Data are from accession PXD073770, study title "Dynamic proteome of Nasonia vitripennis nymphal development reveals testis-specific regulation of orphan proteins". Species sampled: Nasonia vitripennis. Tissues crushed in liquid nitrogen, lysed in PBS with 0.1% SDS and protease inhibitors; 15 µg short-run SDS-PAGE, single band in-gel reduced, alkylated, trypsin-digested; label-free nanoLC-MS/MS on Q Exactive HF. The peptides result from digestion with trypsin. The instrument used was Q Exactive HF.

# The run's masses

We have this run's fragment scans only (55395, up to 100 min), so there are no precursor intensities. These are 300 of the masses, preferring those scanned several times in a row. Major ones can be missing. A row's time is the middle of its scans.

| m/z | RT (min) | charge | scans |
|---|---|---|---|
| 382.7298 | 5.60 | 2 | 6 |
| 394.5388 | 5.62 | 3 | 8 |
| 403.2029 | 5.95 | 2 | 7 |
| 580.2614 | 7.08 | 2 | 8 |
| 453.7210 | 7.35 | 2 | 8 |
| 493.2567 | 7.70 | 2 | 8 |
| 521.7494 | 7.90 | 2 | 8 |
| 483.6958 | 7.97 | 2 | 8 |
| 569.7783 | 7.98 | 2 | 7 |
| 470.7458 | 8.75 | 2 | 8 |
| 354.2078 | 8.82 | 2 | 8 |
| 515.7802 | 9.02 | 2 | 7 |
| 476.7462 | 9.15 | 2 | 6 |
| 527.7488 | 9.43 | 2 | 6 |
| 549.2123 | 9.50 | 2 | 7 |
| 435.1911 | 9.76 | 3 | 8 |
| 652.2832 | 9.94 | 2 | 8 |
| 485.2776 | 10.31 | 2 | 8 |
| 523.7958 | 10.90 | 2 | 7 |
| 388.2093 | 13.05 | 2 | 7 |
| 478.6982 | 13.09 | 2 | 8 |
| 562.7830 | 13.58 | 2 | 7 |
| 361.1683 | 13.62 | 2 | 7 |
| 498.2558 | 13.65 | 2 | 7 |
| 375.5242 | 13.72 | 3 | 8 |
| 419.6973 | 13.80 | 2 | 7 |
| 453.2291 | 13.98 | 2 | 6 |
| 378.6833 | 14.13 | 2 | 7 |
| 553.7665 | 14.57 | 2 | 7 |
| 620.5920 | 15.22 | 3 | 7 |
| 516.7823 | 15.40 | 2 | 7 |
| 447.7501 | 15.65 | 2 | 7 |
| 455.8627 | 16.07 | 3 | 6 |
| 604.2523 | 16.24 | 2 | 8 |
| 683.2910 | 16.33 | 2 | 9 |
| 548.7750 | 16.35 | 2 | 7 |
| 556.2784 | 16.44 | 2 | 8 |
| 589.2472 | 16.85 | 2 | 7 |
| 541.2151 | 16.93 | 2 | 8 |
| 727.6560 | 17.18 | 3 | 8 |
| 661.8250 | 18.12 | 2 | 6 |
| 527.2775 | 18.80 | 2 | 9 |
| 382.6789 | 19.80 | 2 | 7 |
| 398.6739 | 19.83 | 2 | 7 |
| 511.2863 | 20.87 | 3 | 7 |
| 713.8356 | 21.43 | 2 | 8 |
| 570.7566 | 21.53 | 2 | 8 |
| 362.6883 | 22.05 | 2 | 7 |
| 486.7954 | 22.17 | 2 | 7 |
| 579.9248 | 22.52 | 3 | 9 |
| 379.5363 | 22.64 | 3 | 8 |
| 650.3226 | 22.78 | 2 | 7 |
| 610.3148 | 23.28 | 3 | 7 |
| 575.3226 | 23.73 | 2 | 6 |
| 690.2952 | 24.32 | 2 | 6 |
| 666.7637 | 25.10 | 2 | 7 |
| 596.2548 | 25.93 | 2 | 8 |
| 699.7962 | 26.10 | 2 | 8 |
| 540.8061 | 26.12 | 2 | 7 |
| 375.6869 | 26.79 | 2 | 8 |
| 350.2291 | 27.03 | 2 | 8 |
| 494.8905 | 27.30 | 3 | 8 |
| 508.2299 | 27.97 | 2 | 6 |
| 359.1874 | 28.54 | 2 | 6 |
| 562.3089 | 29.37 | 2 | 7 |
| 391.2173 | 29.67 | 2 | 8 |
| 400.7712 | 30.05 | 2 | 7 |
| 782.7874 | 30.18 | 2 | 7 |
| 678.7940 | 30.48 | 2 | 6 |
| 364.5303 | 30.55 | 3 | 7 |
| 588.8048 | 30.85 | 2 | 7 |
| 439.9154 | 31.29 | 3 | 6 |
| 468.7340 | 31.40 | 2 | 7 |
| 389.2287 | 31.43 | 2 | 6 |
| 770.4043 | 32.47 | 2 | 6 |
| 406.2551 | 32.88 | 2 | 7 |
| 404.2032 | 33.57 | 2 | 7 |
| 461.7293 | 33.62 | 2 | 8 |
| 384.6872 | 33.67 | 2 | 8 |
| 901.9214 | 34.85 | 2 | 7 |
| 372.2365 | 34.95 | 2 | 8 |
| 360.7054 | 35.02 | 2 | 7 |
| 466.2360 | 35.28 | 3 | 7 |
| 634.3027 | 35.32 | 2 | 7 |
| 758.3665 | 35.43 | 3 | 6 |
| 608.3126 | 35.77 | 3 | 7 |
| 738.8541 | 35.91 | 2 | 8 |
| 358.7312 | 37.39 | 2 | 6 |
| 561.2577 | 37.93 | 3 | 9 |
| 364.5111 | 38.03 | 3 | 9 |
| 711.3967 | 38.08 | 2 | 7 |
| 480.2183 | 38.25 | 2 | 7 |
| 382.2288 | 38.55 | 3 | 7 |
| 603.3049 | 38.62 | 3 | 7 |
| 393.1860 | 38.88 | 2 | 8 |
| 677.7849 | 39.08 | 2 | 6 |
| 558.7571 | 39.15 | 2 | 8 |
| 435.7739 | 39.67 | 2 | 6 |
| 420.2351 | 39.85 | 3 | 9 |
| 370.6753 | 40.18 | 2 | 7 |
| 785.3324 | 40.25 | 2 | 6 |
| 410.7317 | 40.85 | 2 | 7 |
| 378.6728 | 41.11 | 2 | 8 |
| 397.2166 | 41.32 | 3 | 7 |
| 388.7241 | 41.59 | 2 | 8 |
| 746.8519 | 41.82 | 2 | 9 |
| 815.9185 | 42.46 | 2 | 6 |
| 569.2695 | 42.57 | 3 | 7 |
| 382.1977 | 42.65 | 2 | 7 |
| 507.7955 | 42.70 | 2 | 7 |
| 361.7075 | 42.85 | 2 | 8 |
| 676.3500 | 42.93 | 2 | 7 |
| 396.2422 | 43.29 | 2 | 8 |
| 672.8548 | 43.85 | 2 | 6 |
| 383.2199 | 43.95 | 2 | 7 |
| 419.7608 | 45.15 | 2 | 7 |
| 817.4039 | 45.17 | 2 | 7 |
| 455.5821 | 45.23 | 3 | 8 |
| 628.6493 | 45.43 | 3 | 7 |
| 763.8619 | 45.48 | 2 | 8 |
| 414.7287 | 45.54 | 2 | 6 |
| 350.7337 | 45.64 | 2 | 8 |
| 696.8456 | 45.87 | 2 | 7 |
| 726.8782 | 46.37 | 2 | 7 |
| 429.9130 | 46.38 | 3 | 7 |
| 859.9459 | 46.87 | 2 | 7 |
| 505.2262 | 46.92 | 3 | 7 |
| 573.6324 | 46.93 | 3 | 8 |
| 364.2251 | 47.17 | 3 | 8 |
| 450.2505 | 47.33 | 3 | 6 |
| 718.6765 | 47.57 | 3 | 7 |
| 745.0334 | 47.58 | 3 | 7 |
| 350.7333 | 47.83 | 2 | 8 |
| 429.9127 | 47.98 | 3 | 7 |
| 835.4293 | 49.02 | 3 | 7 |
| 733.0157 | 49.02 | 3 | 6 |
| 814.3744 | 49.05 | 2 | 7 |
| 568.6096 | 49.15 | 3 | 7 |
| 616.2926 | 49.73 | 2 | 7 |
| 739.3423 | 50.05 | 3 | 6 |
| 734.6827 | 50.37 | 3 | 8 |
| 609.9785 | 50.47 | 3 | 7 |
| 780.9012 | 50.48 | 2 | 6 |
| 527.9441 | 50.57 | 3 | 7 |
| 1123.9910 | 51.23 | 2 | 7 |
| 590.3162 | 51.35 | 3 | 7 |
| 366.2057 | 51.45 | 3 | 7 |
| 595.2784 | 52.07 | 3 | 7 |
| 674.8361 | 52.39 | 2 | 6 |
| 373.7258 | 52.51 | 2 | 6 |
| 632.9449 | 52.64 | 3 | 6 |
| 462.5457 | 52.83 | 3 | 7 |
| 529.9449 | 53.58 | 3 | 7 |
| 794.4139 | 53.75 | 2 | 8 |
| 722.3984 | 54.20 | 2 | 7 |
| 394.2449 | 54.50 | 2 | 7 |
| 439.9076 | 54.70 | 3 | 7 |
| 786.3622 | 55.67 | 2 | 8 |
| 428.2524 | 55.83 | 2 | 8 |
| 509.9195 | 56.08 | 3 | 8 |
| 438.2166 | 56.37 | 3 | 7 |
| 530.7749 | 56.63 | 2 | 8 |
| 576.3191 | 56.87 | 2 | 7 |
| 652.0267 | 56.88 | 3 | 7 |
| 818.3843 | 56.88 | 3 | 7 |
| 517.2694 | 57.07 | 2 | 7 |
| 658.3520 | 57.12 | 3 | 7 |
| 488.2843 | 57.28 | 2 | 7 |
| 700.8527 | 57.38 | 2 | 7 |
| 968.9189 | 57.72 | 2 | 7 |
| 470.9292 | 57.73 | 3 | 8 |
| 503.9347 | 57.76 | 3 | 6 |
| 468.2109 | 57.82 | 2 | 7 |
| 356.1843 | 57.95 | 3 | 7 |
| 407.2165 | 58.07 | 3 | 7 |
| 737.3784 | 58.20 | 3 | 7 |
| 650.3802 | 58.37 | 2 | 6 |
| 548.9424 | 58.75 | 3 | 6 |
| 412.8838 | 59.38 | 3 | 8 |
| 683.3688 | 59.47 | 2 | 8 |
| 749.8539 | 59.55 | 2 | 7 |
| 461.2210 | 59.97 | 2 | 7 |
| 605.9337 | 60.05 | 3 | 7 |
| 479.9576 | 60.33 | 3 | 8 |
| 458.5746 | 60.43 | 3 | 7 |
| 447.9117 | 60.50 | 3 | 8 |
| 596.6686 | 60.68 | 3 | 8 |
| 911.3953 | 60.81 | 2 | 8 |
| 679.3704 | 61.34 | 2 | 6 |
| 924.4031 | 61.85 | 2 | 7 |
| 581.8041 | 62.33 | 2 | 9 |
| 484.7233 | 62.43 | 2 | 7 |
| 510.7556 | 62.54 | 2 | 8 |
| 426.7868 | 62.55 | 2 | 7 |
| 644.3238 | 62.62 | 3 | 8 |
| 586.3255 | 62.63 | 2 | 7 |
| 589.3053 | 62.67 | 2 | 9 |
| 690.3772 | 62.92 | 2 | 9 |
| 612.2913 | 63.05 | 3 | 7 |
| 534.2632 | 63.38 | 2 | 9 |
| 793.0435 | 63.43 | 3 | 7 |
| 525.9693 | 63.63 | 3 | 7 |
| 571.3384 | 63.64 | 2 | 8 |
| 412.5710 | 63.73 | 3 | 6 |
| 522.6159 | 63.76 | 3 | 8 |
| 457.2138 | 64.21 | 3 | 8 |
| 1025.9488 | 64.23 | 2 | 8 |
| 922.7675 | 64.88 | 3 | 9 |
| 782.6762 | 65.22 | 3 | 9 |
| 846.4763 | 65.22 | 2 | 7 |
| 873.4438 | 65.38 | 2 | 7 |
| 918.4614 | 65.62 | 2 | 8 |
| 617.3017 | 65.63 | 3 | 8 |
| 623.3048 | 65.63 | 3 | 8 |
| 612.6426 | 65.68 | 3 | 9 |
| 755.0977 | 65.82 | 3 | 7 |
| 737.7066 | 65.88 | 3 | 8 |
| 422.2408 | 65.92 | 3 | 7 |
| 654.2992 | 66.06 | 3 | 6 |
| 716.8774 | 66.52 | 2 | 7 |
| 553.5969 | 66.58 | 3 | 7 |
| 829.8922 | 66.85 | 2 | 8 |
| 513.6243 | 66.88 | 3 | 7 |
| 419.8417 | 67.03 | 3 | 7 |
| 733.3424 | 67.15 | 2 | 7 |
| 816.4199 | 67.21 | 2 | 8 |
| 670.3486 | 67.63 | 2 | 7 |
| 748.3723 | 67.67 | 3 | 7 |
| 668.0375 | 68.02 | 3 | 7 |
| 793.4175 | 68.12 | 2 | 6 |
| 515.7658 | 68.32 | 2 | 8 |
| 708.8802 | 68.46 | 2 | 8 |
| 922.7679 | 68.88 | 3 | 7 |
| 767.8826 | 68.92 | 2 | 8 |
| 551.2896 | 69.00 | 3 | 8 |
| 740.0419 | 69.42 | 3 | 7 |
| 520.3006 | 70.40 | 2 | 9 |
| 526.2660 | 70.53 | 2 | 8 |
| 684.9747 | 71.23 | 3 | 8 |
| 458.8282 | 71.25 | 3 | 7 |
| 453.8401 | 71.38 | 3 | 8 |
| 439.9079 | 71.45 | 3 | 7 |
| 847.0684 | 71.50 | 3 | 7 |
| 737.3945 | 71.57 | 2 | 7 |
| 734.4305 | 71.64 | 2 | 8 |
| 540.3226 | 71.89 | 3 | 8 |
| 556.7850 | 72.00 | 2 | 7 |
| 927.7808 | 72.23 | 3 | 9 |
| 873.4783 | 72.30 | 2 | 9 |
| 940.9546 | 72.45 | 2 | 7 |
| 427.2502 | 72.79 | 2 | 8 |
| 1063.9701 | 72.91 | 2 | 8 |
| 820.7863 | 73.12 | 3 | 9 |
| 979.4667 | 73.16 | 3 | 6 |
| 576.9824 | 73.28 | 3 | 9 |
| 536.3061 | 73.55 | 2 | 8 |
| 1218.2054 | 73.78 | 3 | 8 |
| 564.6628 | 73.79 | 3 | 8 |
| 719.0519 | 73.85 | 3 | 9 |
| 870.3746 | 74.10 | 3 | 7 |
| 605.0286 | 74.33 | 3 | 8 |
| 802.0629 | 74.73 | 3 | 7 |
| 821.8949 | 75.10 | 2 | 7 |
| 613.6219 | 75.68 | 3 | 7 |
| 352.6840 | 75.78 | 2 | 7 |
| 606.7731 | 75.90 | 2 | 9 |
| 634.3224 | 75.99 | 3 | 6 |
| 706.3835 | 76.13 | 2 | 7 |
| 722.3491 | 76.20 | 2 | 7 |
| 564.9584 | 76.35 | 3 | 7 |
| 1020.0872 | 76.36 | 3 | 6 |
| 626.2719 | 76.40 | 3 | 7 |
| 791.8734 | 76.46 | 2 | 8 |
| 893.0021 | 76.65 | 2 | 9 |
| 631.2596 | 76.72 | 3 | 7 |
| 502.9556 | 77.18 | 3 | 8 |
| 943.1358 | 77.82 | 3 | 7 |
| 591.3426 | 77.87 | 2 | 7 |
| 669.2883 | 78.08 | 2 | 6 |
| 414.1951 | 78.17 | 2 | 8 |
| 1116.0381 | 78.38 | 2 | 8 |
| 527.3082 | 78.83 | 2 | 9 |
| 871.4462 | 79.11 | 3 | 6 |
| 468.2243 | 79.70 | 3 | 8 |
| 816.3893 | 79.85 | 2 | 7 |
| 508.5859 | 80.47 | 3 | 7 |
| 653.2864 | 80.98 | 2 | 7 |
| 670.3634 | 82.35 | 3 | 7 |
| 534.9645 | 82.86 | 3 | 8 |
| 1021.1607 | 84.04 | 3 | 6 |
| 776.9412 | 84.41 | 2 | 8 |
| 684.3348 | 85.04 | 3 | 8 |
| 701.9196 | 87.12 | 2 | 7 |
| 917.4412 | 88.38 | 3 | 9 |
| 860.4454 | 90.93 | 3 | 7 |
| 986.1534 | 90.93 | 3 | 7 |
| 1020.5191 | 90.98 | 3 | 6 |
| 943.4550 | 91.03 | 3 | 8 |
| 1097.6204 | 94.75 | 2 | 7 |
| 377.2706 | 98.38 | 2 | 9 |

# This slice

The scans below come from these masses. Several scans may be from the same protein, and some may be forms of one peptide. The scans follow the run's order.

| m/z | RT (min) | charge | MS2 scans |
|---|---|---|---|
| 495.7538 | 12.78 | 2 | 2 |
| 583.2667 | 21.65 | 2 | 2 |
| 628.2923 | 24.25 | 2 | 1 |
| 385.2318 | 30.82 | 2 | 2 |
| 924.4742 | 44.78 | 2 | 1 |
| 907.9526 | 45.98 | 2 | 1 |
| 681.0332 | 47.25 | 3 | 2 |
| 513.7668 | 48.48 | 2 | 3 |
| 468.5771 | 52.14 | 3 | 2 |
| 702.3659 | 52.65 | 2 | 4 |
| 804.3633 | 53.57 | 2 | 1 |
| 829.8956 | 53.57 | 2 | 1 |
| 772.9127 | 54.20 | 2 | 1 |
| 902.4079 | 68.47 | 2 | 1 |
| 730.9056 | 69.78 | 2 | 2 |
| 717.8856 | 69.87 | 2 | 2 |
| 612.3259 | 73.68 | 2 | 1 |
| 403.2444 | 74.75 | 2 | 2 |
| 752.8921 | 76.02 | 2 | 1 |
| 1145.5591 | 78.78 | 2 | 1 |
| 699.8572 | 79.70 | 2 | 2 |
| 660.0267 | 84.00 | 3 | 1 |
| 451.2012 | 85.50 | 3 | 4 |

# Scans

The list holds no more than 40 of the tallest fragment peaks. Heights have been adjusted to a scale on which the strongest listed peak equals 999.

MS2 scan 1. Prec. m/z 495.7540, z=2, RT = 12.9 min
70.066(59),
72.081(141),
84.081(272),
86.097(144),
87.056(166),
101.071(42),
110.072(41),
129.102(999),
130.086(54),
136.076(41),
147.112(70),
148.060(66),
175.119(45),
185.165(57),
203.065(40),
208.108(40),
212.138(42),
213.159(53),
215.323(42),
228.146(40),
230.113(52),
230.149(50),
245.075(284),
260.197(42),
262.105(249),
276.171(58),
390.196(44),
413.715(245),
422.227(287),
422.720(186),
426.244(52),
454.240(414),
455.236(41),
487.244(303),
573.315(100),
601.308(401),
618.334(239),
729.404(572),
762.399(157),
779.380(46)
What each peak is: 729.404 b6, 454.240 b4, 601.308 b5, 487.244 prec-17^2, 422.227 b7^2, 245.075 y2-17, 84.081 imm. K-17, 262.105 y2, 413.715 b7-17^2, 87.056 imm. N, 573.315 a5, 148.060 y1, 70.066 imm. P, 276.171 int(FK), 426.244 a4, 390.196 y3, 228.146 b2
Best hit: RAPEFKNE (prob. 0.99)
Source protein: Probable enoyl-CoA hydratase, mitochondrial (A0A7M7PYG9)

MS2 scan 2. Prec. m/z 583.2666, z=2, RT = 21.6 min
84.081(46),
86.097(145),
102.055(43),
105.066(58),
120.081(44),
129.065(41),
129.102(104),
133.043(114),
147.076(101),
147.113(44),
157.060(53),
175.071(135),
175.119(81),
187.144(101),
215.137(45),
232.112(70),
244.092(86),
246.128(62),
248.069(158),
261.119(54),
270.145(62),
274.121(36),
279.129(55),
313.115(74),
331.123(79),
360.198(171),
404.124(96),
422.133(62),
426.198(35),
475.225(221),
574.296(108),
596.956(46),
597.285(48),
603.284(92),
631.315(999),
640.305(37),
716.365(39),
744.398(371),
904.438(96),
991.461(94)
What each peak is: 631.315 y6, 744.398 y7, 475.225 y4, 360.198 y3, 248.069 int(SC[+57.0215]), 86.097 imm. L/I, 175.071 b2, 133.043 imm. C(cam), 574.296 y5, 147.076 a2, 404.124 b4-18, 904.438 y8, 991.461 y9, 244.092 b3-18, 175.119 y1, 246.128 int(C[+57.0215]I-28), 422.133 b4, 157.060 b2-18, 274.121 int(C[+57.0215]I)
Best hit: SSSC[+57.0215]IGVDANR (prob. 0.99)
Source protein: Peptidase M14 domain-containing protein (A0A7M7G0U2)

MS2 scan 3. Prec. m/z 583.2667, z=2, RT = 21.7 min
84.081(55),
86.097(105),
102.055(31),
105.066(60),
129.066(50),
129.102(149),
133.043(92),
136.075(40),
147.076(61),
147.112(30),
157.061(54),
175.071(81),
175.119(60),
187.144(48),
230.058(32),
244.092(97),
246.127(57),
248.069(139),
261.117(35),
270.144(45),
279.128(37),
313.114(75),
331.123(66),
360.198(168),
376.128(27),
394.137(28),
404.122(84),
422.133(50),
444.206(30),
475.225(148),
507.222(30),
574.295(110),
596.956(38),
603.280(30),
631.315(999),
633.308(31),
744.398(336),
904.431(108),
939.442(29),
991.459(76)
Same precursor as scan 2 and at about the same time. Recurring here: scan 2's y1, y3, y4, y5, y6, y7, y8 and y9.
What each peak is: 631.315 y6, 744.398 y7, 360.198 y3, 475.225 y4, 248.069 int(SC[+57.0215]), 574.295 y5, 904.431 y8, 86.097 imm. L/I, 244.092 b3-18, 133.043 imm. C(cam), 404.122 b4-18, 175.071 b2, 991.459 y9, 147.076 a2, 175.119 y1, 157.061 b2-18, 422.133 b4, 230.058 int(SC[+57.0215]-18), 444.206 y8-17^2, 394.137 a4
Best hit: SSSC[+57.0215]IGVDANR (prob. 0.99)
Source protein: Peptidase M14 domain-containing protein (A0A7M7G0U2)

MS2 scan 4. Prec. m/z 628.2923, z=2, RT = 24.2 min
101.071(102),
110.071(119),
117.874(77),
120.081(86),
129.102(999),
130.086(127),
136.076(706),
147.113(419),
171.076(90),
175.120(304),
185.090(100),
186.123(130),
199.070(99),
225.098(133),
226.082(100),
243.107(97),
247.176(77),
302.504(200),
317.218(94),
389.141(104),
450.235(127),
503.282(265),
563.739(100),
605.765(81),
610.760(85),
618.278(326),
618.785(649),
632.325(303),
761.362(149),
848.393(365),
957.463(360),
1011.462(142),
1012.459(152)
What each peak is: 129.102 y1-18, 136.076 imm. Y, 618.785 prec-18^2 iso1, 147.113 y1, 848.393 y8, 618.278 prec-18^2, 632.325 y6, 503.282 y5, 1012.459 y9 iso1, 761.362 y7, 1011.462 y9, 225.098 b2-18, 130.086 y1-17, 389.141 b3-17, 101.071 a1, 226.082 b2-17, 243.107 b2, 317.218 y3
Best hit: QNYSEEGEGLK selected as M+2 (prob. 0.99)
Source protein: Guanine nucleotide-binding protein-like 1 (A0A7M7H954)

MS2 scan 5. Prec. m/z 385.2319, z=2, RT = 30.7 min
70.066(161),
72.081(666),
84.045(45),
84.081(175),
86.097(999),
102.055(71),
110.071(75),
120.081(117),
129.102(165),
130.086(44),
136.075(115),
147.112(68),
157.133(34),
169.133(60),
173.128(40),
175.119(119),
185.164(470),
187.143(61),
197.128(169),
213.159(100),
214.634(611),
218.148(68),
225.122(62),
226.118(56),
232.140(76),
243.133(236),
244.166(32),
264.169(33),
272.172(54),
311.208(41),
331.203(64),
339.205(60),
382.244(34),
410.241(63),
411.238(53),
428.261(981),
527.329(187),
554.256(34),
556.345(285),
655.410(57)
What each peak is: 86.097 imm. L/I, 428.261 y4, 72.081 imm. V, 214.634 y4^2, 185.164 int(IV-28), 243.133 b2, 527.329 y5, 197.128 int(VP), 70.066 imm. P, 175.119 y1, 213.159 int(IV), 232.140 y2, 102.055 a1, 225.122 b2-18, 169.133 int(VP-28), 411.238 y4-17, 84.045 imm. E-18, 264.169 y5^2
Best hit: EIVPVGR (prob. 0.98)
Source protein: Peptidase M14 domain-containing protein (A0A7M7G0U2)

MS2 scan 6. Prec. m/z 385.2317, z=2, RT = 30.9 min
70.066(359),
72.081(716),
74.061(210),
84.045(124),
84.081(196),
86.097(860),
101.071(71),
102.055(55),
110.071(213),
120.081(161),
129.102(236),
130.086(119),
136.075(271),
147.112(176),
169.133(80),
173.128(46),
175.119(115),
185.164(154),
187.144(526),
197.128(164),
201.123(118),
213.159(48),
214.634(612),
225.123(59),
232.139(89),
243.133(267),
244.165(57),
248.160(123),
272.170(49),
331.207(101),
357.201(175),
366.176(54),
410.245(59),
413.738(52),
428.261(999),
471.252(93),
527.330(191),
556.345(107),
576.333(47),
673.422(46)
The same precursor as scan 5 and at about the same time. Shared peaks include that scan's b2, y1, y2, y4, y4^2 and y5.
What each peak is: 428.261 y4, 86.097 imm. L/I, 72.081 imm. V, 214.634 y4^2, 70.066 imm. P, 243.133 b2, 527.330 y5, 197.128 int(VP), 185.164 int(IV-28), 84.045 imm. E-18, 175.119 y1, 331.207 y3, 232.139 y2, 169.133 int(VP-28), 225.123 b2-18, 102.055 a1, 213.159 int(IV)
Best hit: EIVPVGR (prob. 0.99)
Source protein: Peptidase M14 domain-containing protein (A0A7M7G0U2)

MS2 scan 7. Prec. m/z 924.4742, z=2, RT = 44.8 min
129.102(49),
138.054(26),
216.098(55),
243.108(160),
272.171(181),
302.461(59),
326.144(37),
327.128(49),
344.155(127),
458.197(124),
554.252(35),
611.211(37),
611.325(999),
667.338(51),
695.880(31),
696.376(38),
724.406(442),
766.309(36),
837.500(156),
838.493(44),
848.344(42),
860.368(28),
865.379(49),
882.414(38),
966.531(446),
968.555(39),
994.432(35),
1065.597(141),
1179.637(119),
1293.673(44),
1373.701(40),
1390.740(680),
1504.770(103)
What each peak is: 611.325 y5, 1390.740 y12, 966.531 y8, 724.406 y6, 272.171 y2, 243.108 int(NQ), 837.500 y7, 1065.597 y9, 344.155 b3, 458.197 b4, 1179.637 y10, 1504.770 y13, 216.098 b2, 667.338 int(PNNVEI), 865.379 b8-17, 327.128 b3-17, 1293.673 y11, 1373.701 y12-17, 882.414 b8, 696.376 y12^2 iso1, 326.144 b3-18, 766.309 b7-17, 554.252 int(PNNVE), 994.432 b9-17, 695.880 y12^2
Best hit: TNQNPNNVEILPNQPR (prob. 0.99)
Source protein: Hsp70 binding protein (100122338, A0A7M7IUG2)

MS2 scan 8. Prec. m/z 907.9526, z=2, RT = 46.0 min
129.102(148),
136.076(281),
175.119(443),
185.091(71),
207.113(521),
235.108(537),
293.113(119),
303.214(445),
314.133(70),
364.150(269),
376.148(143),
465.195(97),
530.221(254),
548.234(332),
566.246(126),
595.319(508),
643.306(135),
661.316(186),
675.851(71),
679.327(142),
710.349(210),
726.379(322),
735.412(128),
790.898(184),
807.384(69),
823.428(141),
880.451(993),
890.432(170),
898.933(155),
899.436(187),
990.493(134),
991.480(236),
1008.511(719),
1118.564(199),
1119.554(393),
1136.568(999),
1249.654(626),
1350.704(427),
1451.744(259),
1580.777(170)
What each peak is: 1136.568 y9, 880.451 y7, 1008.511 y8, 1249.654 y10, 235.108 b2, 207.113 a2, 595.319 y4, 303.214 y2, 175.119 y1, 1350.704 y11, 1119.554 y9-17, 548.234 b5-18, 726.379 y12^2, 136.076 imm. Y, 364.150 b3, 1451.744 y12, 991.480 y8-17, 710.349 y5, 1118.564 y9-18, 899.436 prec-17^2, 661.316 b6-18, 790.898 y13^2, 1580.777 y13, 898.933 prec-18^2, 679.327 b6, 823.428 y6, 990.493 y8-18, 566.246 b5, 293.113 int(YE), 465.195 b4, 675.851 y11^2, 807.384 b7
Best hit: AYETTLQQGLDYEKR (prob. 0.99)
Source protein: Probable enoyl-CoA hydratase, mitochondrial (A0A7M7PYG9)

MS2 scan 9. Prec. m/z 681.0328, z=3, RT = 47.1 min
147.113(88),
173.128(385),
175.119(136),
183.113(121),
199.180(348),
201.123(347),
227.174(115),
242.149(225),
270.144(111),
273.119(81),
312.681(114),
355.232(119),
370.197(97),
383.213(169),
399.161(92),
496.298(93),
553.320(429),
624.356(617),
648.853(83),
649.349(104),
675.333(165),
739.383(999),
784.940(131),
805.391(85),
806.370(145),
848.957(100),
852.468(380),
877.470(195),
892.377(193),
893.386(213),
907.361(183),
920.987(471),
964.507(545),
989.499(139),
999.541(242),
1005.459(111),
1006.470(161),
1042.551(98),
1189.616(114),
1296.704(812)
What each peak is: 739.383 y7, 1296.704 y12, 624.356 y6, 964.507 y20^2, 920.987 y19^2, 553.320 y5, 173.128 a2, 852.468 y8, 201.123 b2, 999.541 y9, 242.149 int(AGI), 877.470 y18^2, 383.213 y3, 175.119 y1, 183.113 b2-18, 1189.616 b13, 312.681 y6^2, 270.144 b3-18, 649.349 y12^2 iso1, 848.957 y17^2, 1042.551 b12, 370.197 y7^2, 496.298 y4, 648.853 y12^2, 273.119 int(SGGA)
Best hit: ISSGGAGSKPSLFIDAGIHAR (prob. 0.99)
Source protein: Peptidase M14 domain-containing protein (A0A7M7G0U2)

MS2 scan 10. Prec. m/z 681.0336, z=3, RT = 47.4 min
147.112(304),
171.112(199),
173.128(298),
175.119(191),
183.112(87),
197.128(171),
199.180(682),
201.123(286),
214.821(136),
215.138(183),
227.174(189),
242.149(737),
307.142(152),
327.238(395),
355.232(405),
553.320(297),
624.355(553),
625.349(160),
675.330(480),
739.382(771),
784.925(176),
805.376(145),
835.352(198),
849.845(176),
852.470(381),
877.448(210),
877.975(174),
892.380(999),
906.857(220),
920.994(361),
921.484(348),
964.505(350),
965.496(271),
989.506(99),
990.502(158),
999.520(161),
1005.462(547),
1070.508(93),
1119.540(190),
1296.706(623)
The same precursor as scan 9 and at about the same time. Recurring here: scan 9's y5, y6, y7, y8, y9, y12, y19^2 and y20^2.
What each peak is: 739.382 y7, 242.149 int(AGI), 1296.706 y12, 624.355 y6, 852.470 y8, 920.994 y19^2, 964.505 y20^2, 173.128 a2, 553.320 y5, 201.123 b2, 175.119 y1, 784.925 y15^2, 999.520 y9, 183.112 b2-18
Best hit: ISSGGAGSKPSLFIDAGIHAR (prob. 0.99)
Source protein: Peptidase M14 domain-containing protein (A0A7M7G0U2)

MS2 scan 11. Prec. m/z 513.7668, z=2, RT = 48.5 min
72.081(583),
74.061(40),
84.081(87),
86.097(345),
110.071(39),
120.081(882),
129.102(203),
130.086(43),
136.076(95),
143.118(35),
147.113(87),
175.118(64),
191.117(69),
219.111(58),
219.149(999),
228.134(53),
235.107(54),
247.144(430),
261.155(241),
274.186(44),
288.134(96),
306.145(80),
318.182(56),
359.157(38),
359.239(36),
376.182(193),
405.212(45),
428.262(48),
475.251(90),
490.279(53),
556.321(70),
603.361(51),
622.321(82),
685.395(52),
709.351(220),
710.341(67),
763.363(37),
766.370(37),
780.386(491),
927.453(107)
What each peak is: 219.149 a2, 120.081 imm. F, 72.081 imm. V, 780.386 y7, 247.144 b2, 261.155 y2, 709.351 y6, 129.102 y1-18, 376.182 y3, 927.453 y8, 288.134 int(FAS-18), 475.251 y4, 84.081 imm. K-17, 147.113 y1, 622.321 y5, 306.145 int(FAS), 191.117 int(FA-28), 219.111 int(FA), 318.182 b3, 235.107 int(SF), 405.212 b4, 130.086 y1-17, 359.157 y3-17, 766.370 b7, 763.363 y7-17
Best hit: VFASFVDNK (prob. 0.99)
Source protein: Peptidase M14 domain-containing protein (A0A7M7G0U2)

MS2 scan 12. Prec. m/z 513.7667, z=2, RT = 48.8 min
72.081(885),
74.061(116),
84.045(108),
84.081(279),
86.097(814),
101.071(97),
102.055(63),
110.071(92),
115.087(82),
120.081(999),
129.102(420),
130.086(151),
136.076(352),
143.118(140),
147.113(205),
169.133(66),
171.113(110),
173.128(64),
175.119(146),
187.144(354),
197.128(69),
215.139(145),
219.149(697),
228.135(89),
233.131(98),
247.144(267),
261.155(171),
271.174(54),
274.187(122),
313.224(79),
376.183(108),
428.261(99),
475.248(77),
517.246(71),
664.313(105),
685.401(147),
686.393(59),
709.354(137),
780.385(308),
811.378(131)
The same precursor as scan 11 and at about the same time. Recurring here: scan 11's b2, y1, y2, y3, y4, y6 and y7.
What each peak is: 120.081 imm. F, 72.081 imm. V, 219.149 a2, 129.102 y1-18, 780.385 y7, 84.081 imm. K-17, 247.144 b2, 147.113 y1, 261.155 y2, 130.086 y1-17, 709.354 y6, 376.183 y3, 475.248 y4
Best hit: VFASFVDNK (prob. 0.99)
Source protein: Peptidase M14 domain-containing protein (A0A7M7G0U2)

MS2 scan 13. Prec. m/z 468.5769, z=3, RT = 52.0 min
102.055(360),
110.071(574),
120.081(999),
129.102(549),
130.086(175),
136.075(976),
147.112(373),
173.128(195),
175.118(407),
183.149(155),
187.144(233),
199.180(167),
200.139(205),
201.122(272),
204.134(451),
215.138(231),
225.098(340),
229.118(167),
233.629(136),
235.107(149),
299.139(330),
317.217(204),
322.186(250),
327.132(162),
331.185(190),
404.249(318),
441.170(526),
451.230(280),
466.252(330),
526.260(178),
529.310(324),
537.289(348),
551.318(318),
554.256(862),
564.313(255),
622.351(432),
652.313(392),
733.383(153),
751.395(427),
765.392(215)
What each peak is: 120.081 imm. F, 554.256 b5, 110.071 imm. H, 129.102 y1-18, 441.170 b4, 204.134 y2, 622.351 y6, 751.395 y7, 147.112 y1, 102.055 imm. E, 225.098 b2, 404.249 y4, 551.318 y5, 201.122 int(SI), 317.217 y3, 173.128 int(SI-28), 526.260 a5, 130.086 y1-17, 229.118 int(VE), 733.383 y7-18, 235.107 int(FS)
Best hit: SHSEIVEAFSIGK (prob. 0.99)
Source protein: Peptidase M14 domain-containing protein (A0A7M7G0U2)

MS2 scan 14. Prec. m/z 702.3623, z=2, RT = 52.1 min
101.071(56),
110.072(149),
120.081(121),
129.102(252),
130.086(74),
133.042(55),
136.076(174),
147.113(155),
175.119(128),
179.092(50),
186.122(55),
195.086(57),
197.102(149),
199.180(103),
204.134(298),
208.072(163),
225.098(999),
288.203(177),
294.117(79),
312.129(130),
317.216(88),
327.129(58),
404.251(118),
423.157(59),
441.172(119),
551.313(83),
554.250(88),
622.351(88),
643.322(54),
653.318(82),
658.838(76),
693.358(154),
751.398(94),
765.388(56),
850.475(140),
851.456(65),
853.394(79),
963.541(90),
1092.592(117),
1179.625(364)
The same neutral mass as scan 13, at another charge and at about the same time. Recurring here: that scan's b5, y1, y2, y3, y4, y5, y6 and y7.
What each peak is: 225.098 b2, 1179.625 y11, 204.134 y2, 129.102 y1-18, 147.113 y1, 693.358 prec-18^2, 110.072 imm. H, 197.102 a2, 850.475 y8, 312.129 b3, 120.081 imm. F, 441.172 b4, 404.251 y4, 1092.592 y10, 751.398 y7, 963.541 y9, 317.216 y3, 554.250 b5, 622.351 y6, 551.313 y5, 653.318 b6, 294.117 b3-18, 853.394 b8, 658.838 y12^2, 130.086 y1-17, 423.157 b4-18, 186.122 y2-18
Best hit: SHSEIVEAFSIGK (prob. 0.99)
Source protein: Peptidase M14 domain-containing protein (A0A7M7G0U2)

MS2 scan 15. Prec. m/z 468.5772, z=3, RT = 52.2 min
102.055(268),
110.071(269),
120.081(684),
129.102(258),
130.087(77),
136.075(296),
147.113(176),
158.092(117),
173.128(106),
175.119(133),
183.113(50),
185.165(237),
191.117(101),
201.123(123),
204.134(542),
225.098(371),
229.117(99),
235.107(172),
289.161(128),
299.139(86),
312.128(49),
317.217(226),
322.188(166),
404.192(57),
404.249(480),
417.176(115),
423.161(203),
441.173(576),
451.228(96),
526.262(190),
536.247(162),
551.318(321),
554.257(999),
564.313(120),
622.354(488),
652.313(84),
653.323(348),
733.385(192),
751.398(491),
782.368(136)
Same neutral mass as scan 14, at another charge and at about the same time. Shared peaks include scan 14's b6, y1, y2, y3, y4, y5, y6 and y7.
What each peak is: 554.257 b5, 120.081 imm. F, 441.173 b4, 204.134 y2, 751.398 y7, 622.354 y6, 404.249 y4, 225.098 b2, 653.323 b6, 551.318 y5, 110.071 imm. H, 102.055 imm. E, 129.102 y1-18, 317.217 y3, 423.161 b4-18, 733.385 y7-18, 526.262 a5, 147.113 y1, 235.107 int(FS), 536.247 b5-18, 782.368 b7, 201.123 int(SI), 173.128 int(SI-28), 229.117 int(VE), 130.087 y1-17, 183.113 int(SI-18), 312.128 b3
Best hit: SHSEIVEAFSIGK (prob. 0.99)
Source protein: Peptidase M14 domain-containing protein (A0A7M7G0U2)

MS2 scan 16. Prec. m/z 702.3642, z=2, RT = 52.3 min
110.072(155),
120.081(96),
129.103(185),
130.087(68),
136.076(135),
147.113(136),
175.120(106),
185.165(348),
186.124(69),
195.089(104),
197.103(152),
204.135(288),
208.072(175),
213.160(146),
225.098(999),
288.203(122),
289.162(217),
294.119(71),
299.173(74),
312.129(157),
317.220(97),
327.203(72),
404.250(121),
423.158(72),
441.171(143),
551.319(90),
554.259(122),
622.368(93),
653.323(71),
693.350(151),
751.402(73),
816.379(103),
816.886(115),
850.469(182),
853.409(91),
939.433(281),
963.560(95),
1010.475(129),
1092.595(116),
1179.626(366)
The same precursor as scan 14 and at about the same time. The peaks in common include that scan's y3, y4, y5, y7, y8, y9, y10 and y11.
What each peak is: 225.098 b2, 1179.626 y11, 185.165 int(IV-28), 204.135 y2, 129.103 y1-18, 850.469 y8, 312.129 b3, 110.072 imm. H, 197.103 a2, 693.350 prec-18^2, 213.160 int(IV), 441.171 b4, 147.113 y1, 554.259 b5, 404.250 y4, 1092.595 y10, 317.220 y3, 120.081 imm. F, 963.560 y9, 853.409 b8, 551.319 y5, 751.402 y7, 423.158 b4-18, 653.323 b6, 294.119 b3-18, 186.124 y2-18, 130.087 y1-17
Best hit: SHSEIVEAFSIGK (prob. 0.99)
Source protein: Peptidase M14 domain-containing protein (A0A7M7G0U2)

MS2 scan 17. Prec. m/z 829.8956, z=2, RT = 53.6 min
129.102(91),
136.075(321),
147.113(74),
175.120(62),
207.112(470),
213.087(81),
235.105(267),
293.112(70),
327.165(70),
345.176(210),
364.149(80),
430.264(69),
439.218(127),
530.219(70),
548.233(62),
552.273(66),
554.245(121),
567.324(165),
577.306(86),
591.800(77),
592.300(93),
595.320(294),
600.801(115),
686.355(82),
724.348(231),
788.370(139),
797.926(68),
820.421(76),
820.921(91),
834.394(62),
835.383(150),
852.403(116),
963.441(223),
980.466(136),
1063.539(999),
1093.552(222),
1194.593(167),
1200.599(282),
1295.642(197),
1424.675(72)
Against scan 8, this peptide measures about 156.11 Da lighter. The peaks in common include that scan's b2 and b3. Moved by the same mass: scan 8's y5 to 554.245 (y4 here), y7 to 724.348 (y6 here), y8 to 852.403 (y7 here), y9 to 980.466 (y8 here), y10 to 1093.552 (y9 here).
What each peak is: 207.112 a2, 136.075 imm. Y, 235.105 b2, 724.348 y6, 963.441 y8-17, 1093.552 y9, 1295.642 y11, 1194.593 y10, 835.383 y7-17, 980.466 y8, 439.218 y3, 554.245 y4, 852.403 y7, 129.102 y1-18, 364.149 b3, 147.113 y1, 1424.675 y12, 293.112 int(YE), 548.233 b5-18, 834.394 y7-18
Best hit: AYETTLQQGLDYEK (prob. 0.99)
Source protein: Probable enoyl-CoA hydratase, mitochondrial (A0A7M7PYG9)
Apparently also in the isolation window: STVGIHPTIAEEFTR (2+), giving 175.120 y1, 345.176 b4, 552.273 y4, 595.320 b6, 1063.539 y9, 1200.599 y10

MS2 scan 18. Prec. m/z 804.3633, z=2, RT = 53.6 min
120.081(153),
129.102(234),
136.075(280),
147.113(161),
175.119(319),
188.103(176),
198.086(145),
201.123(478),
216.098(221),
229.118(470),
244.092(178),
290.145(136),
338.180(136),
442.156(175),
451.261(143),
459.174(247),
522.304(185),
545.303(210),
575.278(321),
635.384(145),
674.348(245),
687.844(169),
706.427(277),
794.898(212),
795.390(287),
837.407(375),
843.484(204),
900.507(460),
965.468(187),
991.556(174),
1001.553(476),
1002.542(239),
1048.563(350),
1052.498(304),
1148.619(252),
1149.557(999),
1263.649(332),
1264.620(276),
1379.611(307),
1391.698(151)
What each peak is: 1149.557 y10, 201.123 a2, 229.118 b2, 837.407 y7, 575.278 y10^2, 175.119 y1, 1379.611 y12, 1052.498 y9, 136.075 imm. Y, 459.174 b4, 674.348 y6, 545.303 y5, 965.468 y8, 290.145 y2
Best hit: VEDDPSQYEAALDR (prob. 0.99)
Source protein: Hsp70 binding protein (100122338, A0A7M7IUG2)
Apparently also in the isolation window: NTQDFTGHALALYR (2+), giving 216.098 b2, 338.180 y2, 522.304 y4, 635.384 y5, 706.427 y6, 843.484 y7, 900.507 y8, 1001.553 y9, 1148.619 y10, 1263.649 y11, 1391.698 y12

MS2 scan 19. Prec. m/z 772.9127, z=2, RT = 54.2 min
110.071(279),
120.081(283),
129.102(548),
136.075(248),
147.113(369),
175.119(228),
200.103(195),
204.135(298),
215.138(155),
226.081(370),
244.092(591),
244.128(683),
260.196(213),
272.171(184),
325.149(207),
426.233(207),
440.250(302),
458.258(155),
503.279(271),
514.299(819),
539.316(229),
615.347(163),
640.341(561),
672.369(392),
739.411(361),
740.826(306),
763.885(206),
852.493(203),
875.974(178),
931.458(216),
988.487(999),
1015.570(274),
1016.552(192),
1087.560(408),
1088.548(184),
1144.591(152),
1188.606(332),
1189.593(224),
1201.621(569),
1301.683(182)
What each peak is: 988.487 y10, 514.299 y5, 244.128 b3, 129.102 y1-18, 1087.560 y11, 672.369 y7, 147.113 y1, 1188.606 y12, 440.250 b5-18, 204.135 y2, 539.316 b6-18, 931.458 y9, 1301.683 y13, 615.347 y6, 215.138 int(LT), 458.258 b5
Best hit: SGVLTVGC[+57.0215]VGTPNVGK (prob. 0.99)
Source protein: Guanine nucleotide-binding protein-like 1 (A0A7M7H954)

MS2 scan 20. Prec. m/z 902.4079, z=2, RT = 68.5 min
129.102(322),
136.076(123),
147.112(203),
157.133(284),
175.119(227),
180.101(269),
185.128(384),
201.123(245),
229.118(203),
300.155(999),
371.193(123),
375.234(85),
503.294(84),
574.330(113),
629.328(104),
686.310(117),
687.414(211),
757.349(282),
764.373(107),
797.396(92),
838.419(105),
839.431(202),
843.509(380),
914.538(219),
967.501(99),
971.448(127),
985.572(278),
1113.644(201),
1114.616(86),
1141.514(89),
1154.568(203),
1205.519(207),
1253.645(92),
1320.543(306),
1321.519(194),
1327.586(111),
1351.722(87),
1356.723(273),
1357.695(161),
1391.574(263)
What each peak is: 300.155 b3, 185.128 b2, 129.102 y1-18, 1320.543 y11, 157.133 a2, 757.349 y6, 1391.574 y12, 201.123 int(DL-28), 1205.519 y10, 147.112 y1, 229.118 int(DL), 971.448 y8, 136.076 imm. Y, 371.193 int(ADLA), 686.310 y5, 1141.514 y10-64
Best hit: IADLADSM[+15.9949]DVANDFYK (prob. 0.99)
Source protein: Hsp70 binding protein (100122338, A0A7M7IUG2)

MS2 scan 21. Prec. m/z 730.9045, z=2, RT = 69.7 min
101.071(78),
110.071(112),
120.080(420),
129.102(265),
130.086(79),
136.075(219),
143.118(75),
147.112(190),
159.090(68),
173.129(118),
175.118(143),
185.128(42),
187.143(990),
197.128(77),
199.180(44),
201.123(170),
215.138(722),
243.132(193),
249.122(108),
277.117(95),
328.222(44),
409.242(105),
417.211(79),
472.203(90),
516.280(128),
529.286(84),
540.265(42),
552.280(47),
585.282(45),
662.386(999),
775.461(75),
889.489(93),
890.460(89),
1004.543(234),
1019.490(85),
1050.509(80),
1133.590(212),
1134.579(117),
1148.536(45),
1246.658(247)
What each peak is: 662.386 y6, 187.143 a2, 215.138 b2, 129.102 y1-18, 1246.658 y11, 1004.543 y9, 136.075 imm. Y, 1133.590 y10, 243.132 int(LE), 147.112 y1, 516.280 int(PGVYV), 409.242 y3, 472.203 int(LEDN), 130.086 y1-17, 417.211 int(PGVY), 197.128 b2-18, 775.461 y7, 328.222 b3
Best hit: TILEDNIPGVYVK (prob. 0.99)
Source protein: Palmitoyl-protein thioesterase 1 (100119614, A0A7M7G4X0)

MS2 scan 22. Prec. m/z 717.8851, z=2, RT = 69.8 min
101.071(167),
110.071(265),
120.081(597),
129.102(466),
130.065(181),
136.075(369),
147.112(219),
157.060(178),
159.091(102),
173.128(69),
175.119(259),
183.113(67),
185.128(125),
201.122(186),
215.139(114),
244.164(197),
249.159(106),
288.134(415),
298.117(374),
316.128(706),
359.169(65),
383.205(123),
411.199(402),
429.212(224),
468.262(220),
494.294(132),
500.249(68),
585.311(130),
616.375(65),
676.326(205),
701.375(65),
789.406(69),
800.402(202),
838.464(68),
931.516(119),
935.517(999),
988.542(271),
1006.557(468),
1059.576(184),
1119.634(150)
What each peak is: 935.517 y9, 316.128 b2, 1006.557 y10, 129.102 y1-18, 288.134 a2, 411.199 b3-18, 298.117 b2-18, 136.075 imm. Y, 988.542 y10-18, 429.212 b3, 468.262 y9^2, 147.112 y1, 1119.634 y11, 494.294 y4, 185.128 int(IA), 159.091 imm. W, 838.464 y8, 500.249 b4
Best hit: EWIAPSSAVYAIK (prob. 0.99)
Source protein: Peptidase M14 domain-containing protein (A0A7M7G0U2)

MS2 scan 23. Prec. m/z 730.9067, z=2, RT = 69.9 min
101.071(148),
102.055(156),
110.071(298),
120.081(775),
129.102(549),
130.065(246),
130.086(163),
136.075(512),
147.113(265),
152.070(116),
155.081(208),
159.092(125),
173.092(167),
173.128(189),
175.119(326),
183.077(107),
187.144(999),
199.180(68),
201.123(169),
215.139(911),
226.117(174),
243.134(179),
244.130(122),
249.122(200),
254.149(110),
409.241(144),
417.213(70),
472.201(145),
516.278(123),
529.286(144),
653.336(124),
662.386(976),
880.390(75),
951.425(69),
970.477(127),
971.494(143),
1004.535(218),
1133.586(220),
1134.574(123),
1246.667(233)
Same precursor as scan 21 and at about the same time. Shared peaks include that scan's b2, y1, y3, y6, y9, y10 and y11.
What each peak is: 187.144 a2, 662.386 y6, 215.139 b2, 129.102 y1-18, 136.075 imm. Y, 147.113 y1, 1246.667 y11, 1133.586 y10, 1004.535 y9, 155.081 int(PG), 243.134 int(LE), 130.086 y1-17, 102.055 imm. E, 472.201 int(LEDN), 409.241 y3, 516.278 int(PGVYV), 254.149 int(PGV), 417.213 int(PGVY)
Best hit: TILEDNIPGVYVK (prob. 0.99)
Source protein: Palmitoyl-protein thioesterase 1 (100119614, A0A7M7G4X0)

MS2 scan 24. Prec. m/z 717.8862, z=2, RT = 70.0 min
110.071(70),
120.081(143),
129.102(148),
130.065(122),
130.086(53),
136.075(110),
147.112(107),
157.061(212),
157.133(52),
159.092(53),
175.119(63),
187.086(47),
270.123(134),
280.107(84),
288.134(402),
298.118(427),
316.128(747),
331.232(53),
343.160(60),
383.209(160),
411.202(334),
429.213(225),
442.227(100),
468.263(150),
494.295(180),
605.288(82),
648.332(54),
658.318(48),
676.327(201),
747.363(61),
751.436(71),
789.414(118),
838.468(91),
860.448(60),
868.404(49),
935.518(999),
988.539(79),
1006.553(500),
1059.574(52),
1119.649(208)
The same precursor as scan 22 and at about the same time. Recurring here: that scan's b3, y1, y4, y8, y9, y9^2, y10 and y11.
What each peak is: 935.518 y9, 316.128 b2, 1006.553 y10, 298.118 b2-18, 288.134 a2, 411.202 b3-18, 429.213 b3, 1119.649 y11, 494.295 y4, 468.263 y9^2, 129.102 y1-18, 136.075 imm. Y, 147.112 y1, 442.227 int(PSSAV), 838.468 y8, 605.288 int(PSSAVY), 988.539 y10-18, 751.436 y7, 343.160 int(APSS), 130.086 y1-17, 159.092 imm. W, 331.232 y3
Best hit: EWIAPSSAVYAIK (prob. 0.99)
Source protein: Peptidase M14 domain-containing protein (A0A7M7G0U2)

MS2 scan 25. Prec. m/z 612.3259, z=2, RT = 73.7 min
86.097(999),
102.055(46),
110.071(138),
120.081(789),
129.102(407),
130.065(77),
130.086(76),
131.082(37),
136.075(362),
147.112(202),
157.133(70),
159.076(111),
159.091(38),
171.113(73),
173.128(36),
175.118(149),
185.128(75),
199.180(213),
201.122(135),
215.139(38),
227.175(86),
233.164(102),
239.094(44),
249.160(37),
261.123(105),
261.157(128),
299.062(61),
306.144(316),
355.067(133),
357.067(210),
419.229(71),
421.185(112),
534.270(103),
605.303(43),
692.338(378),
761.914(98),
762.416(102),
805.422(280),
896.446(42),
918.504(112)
What each peak is: 86.097 imm. L/I, 120.081 imm. F, 129.102 y1-18, 692.338 y6, 306.144 b3, 805.422 y7, 199.180 int(LL-28), 147.112 y1, 201.122 int(LS), 261.157 y2, 421.185 y3, 918.504 y8, 159.076 b2, 534.270 y4, 227.175 int(LL), 130.086 y1-17, 185.128 int(AL), 419.229 b4, 157.133 int(AL-28), 605.303 y5, 131.082 a2, 173.128 int(LS-28)
Best hit: SAFLLSALC[+57.0215]NK (prob. 0.99)
Source protein: Hsp70 binding protein (100122338, A0A7M7IUG2)

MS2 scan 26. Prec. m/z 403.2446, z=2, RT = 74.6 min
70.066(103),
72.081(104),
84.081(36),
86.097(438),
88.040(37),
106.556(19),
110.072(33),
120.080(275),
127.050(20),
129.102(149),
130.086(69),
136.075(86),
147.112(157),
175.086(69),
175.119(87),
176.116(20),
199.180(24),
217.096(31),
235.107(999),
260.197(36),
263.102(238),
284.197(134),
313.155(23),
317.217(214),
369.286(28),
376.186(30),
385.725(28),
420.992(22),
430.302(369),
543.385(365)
What each peak is: 235.107 a2, 86.097 imm. L/I, 430.302 y4, 543.385 y5, 120.080 imm. F, 263.102 b2, 317.217 y3, 147.112 y1, 129.102 y1-18, 284.197 int(ILG), 130.086 y1-17, 88.040 a1, 84.081 imm. K-17, 260.197 y2, 376.186 b3
Best hit: DFILGLK (prob. 0.99)
Source protein: Peptidase M14 domain-containing protein (A0A7M7G0U2)

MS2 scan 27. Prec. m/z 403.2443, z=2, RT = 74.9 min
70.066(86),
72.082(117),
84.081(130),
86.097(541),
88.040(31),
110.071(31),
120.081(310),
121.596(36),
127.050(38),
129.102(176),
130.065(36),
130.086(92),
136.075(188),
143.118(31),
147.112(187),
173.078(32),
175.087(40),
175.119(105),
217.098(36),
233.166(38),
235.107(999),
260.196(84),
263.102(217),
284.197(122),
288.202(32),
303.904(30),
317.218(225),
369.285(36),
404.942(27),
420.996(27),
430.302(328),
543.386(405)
The same precursor as scan 26 and at about the same time. The peaks in common include that scan's b2, y1, y2, y3, y4 and y5.
What each peak is: 235.107 a2, 86.097 imm. L/I, 543.386 y5, 430.302 y4, 120.081 imm. F, 317.218 y3, 263.102 b2, 147.112 y1, 129.102 y1-18, 84.081 imm. K-17, 284.197 int(ILG), 130.086 y1-17, 260.196 y2, 88.040 a1
Best hit: DFILGLK (prob. 0.99)
Source protein: Peptidase M14 domain-containing protein (A0A7M7G0U2)

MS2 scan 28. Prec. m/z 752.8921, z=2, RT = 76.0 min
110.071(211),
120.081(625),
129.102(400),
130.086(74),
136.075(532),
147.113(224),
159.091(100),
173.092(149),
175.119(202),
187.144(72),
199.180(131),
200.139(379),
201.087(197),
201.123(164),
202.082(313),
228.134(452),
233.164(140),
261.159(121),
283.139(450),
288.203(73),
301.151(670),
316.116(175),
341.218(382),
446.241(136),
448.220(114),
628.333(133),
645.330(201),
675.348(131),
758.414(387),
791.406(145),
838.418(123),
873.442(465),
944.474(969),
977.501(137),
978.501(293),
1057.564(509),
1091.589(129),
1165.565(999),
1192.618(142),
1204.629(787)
What each peak is: 944.474 y8, 1204.629 y10, 301.151 b3, 120.081 imm. F, 1057.564 y9, 873.442 y7, 228.134 int(IN), 283.139 b3-18, 758.414 y6, 200.139 int(IN-28), 202.082 b2, 175.119 y1, 645.330 y5, 233.164 int(FL-28), 261.159 int(FL), 448.220 b4, 288.203 y2
Best hit: NSVFLADINNELR (prob. 0.99)
Source protein: Palmitoyl-protein thioesterase 1 (100119614, A0A7M7G4X0)

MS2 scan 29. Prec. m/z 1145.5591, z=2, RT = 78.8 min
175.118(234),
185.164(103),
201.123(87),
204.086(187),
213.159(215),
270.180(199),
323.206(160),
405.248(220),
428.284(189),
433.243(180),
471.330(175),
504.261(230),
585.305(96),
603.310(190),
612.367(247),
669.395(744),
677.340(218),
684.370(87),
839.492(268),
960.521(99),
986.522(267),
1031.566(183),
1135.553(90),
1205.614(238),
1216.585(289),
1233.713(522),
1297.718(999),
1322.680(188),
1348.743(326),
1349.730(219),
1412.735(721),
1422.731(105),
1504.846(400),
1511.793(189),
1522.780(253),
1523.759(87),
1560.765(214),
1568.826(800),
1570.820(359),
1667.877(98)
What each peak is: 1412.735 y12-18, 1216.585 y10, 175.118 y1, 1135.553 prec-18^2
Best hit: SGQDVEIETLHESALFIEDR selected as M+2 (prob. 0.30); else VLFENKEESSSDIGC[+57.0215]IHGIR (prob. 0.15); else none of these (prob. 0.55)
The fragments do not clearly separate these candidates.
Source protein: Palmitoyl-protein thioesterase 1 (100119614, A0A7M7G4X0), if the peptide is right

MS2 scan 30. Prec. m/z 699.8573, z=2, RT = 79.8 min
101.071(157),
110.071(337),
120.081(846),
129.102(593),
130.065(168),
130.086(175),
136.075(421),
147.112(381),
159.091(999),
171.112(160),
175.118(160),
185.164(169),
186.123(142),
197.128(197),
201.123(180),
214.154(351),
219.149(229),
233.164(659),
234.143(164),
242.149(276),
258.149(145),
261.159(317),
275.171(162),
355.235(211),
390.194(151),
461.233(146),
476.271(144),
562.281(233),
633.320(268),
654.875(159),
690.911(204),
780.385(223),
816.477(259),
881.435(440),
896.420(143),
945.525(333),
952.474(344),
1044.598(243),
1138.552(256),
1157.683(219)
What each peak is: 159.091 imm. W, 120.081 imm. F, 233.164 a2, 129.102 y1-18, 881.435 y8, 147.112 y1, 952.474 y9, 261.159 b2, 633.320 y6, 1138.552 y10, 562.281 y5, 780.385 y7, 130.086 y1-17, 275.171 y2, 101.071 imm. Q, 390.194 y3, 461.233 y4
Best hit: LFWATFATADQK (prob. 0.99)
Source protein: Probable enoyl-CoA hydratase, mitochondrial (A0A7M7PYG9)

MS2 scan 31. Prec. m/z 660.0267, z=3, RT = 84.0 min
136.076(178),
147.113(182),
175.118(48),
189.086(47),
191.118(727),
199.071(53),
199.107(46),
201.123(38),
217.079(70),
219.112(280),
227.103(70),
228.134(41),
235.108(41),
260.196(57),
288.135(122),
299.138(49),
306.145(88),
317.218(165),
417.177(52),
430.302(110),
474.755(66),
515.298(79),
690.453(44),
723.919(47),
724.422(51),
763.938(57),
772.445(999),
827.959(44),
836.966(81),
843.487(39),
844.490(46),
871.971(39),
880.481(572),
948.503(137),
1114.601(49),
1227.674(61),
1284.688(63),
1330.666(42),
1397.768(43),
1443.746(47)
Against scan 26, the neutral mass is about 1172.58 Da heavier. The peaks in common include scan 26's y1, y2, y3 and y4.
What each peak is: 772.445 y14^2, 191.118 a2, 880.481 y16^2, 219.112 b2, 147.113 y1, 317.218 y3, 288.135 b3-18, 430.302 y4, 306.145 b3, 836.966 y15^2, 227.103 int(EP), 260.196 y2, 763.938 y14-17^2, 417.177 b4-18, 724.422 y13^2 iso1, 723.919 y13^2, 199.107 int(EP-28), 690.453 y6, 827.959 y15-18^2, 235.108 int(FS), 871.971 y16-17^2
Best hit: AFSEPETAALRDFILGLK (prob. 0.99)
Source protein: Peptidase M14 domain-containing protein (A0A7M7G0U2)

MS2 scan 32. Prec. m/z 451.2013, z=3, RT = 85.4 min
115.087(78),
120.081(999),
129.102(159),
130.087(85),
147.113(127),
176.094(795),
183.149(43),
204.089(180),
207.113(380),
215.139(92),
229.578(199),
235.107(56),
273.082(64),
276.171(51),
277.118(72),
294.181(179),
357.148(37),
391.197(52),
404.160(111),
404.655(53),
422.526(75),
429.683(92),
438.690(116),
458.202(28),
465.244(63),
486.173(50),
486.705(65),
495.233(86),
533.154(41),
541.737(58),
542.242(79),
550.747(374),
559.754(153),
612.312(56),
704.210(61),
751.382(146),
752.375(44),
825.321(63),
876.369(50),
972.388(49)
What each peak is: none
Best hit: unidentified

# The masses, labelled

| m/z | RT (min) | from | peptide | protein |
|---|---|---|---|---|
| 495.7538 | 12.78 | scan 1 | RAPEFKNE | Probable enoyl-CoA hydratase, mitochondrial (A0A7M7PYG9) |
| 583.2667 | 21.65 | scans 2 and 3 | SSSC[+57.0215]IGVDANR | Peptidase M14 domain-containing protein (A0A7M7G0U2) |
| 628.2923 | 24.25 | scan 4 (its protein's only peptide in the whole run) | QNYSEEGEGLK selected as M+2 | Guanine nucleotide-binding protein-like 1 (A0A7M7H954) (rests on one peptide) |
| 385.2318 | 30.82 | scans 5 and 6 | EIVPVGR | Peptidase M14 domain-containing protein (A0A7M7G0U2) |
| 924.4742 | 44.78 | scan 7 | TNQNPNNVEILPNQPR | Hsp70 binding protein (A0A7M7IUG2) |
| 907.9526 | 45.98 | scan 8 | AYETTLQQGLDYEKR | Probable enoyl-CoA hydratase, mitochondrial (A0A7M7PYG9) |
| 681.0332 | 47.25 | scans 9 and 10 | ISSGGAGSKPSLFIDAGIHAR | Peptidase M14 domain-containing protein (A0A7M7G0U2) |
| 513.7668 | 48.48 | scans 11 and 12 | VFASFVDNK | Peptidase M14 domain-containing protein (A0A7M7G0U2) |
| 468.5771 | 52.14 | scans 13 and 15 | SHSEIVEAFSIGK | Peptidase M14 domain-containing protein (A0A7M7G0U2) |
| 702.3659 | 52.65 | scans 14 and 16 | SHSEIVEAFSIGK | Peptidase M14 domain-containing protein (A0A7M7G0U2) |
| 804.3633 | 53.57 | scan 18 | VEDDPSQYEAALDR | Hsp70 binding protein (A0A7M7IUG2) |
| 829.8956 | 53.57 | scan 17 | AYETTLQQGLDYEK | Probable enoyl-CoA hydratase, mitochondrial (A0A7M7PYG9) |
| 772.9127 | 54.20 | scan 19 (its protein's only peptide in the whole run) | SGVLTVGC[+57.0215]VGTPNVGK | Guanine nucleotide-binding protein-like 1 (A0A7M7H954) (rests on one peptide) |
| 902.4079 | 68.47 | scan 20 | IADLADSM[+15.9949]DVANDFYK | Hsp70 binding protein (A0A7M7IUG2) |
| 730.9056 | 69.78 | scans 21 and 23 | TILEDNIPGVYVK | Palmitoyl-protein thioesterase 1 (A0A7M7G4X0) |
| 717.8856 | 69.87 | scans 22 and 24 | EWIAPSSAVYAIK | Peptidase M14 domain-containing protein (A0A7M7G0U2) |
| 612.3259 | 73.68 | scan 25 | SAFLLSALC[+57.0215]NK | Hsp70 binding protein (A0A7M7IUG2) |
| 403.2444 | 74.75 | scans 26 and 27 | DFILGLK | Peptidase M14 domain-containing protein (A0A7M7G0U2) |
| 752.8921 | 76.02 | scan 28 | NSVFLADINNELR | Palmitoyl-protein thioesterase 1 (A0A7M7G4X0) |
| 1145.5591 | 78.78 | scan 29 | SGQDVEIETLHESALFIEDR selected as M+2 (only a guess) | Palmitoyl-protein thioesterase 1 (A0A7M7G4X0), if the peptide is right |
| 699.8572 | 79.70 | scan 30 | LFWATFATADQK | Probable enoyl-CoA hydratase, mitochondrial (A0A7M7PYG9) |
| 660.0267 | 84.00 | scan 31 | AFSEPETAALRDFILGLK | Peptidase M14 domain-containing protein (A0A7M7G0U2) |
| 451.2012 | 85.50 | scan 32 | unknown | - |

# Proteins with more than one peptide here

- Scans 1, 8, 17 and 30: 4 peptides of Probable enoyl-CoA hydratase, mitochondrial (A0A7M7PYG9). These scans cover residues 250-276 and 286-293 of its 293 residues.
- Scans 2, 3, 5, 6, 9, 10, 11, 12, 13, 14, 15, 16, 22, 24, 26, 27 and 31: 8 peptides of Peptidase M14 domain-containing protein (A0A7M7G0U2). These scans cover residues 144-156, 168-201, 250-260, 285-302, 400-406 and 414-422 of its 428 residues.
- Scans 4 and 19: 2 peptides of Guanine nucleotide-binding protein-like 1 (A0A7M7H954). These scans cover residues 244-254 and 329-344 of its 578 residues.
- Scans 7, 18, 20 and 25: 4 peptides of Hsp70 binding protein (100122338, A0A7M7IUG2). These scans cover residues 45-60, 128-157 and 264-274 of its 376 residues.
- Scans 21, 23 and 28: 2 peptides of Palmitoyl-protein thioesterase 1 (100119614, A0A7M7G4X0). These scans cover residues 53-65 and 195-207 of its 304 residues. Scan 29 may belong here too.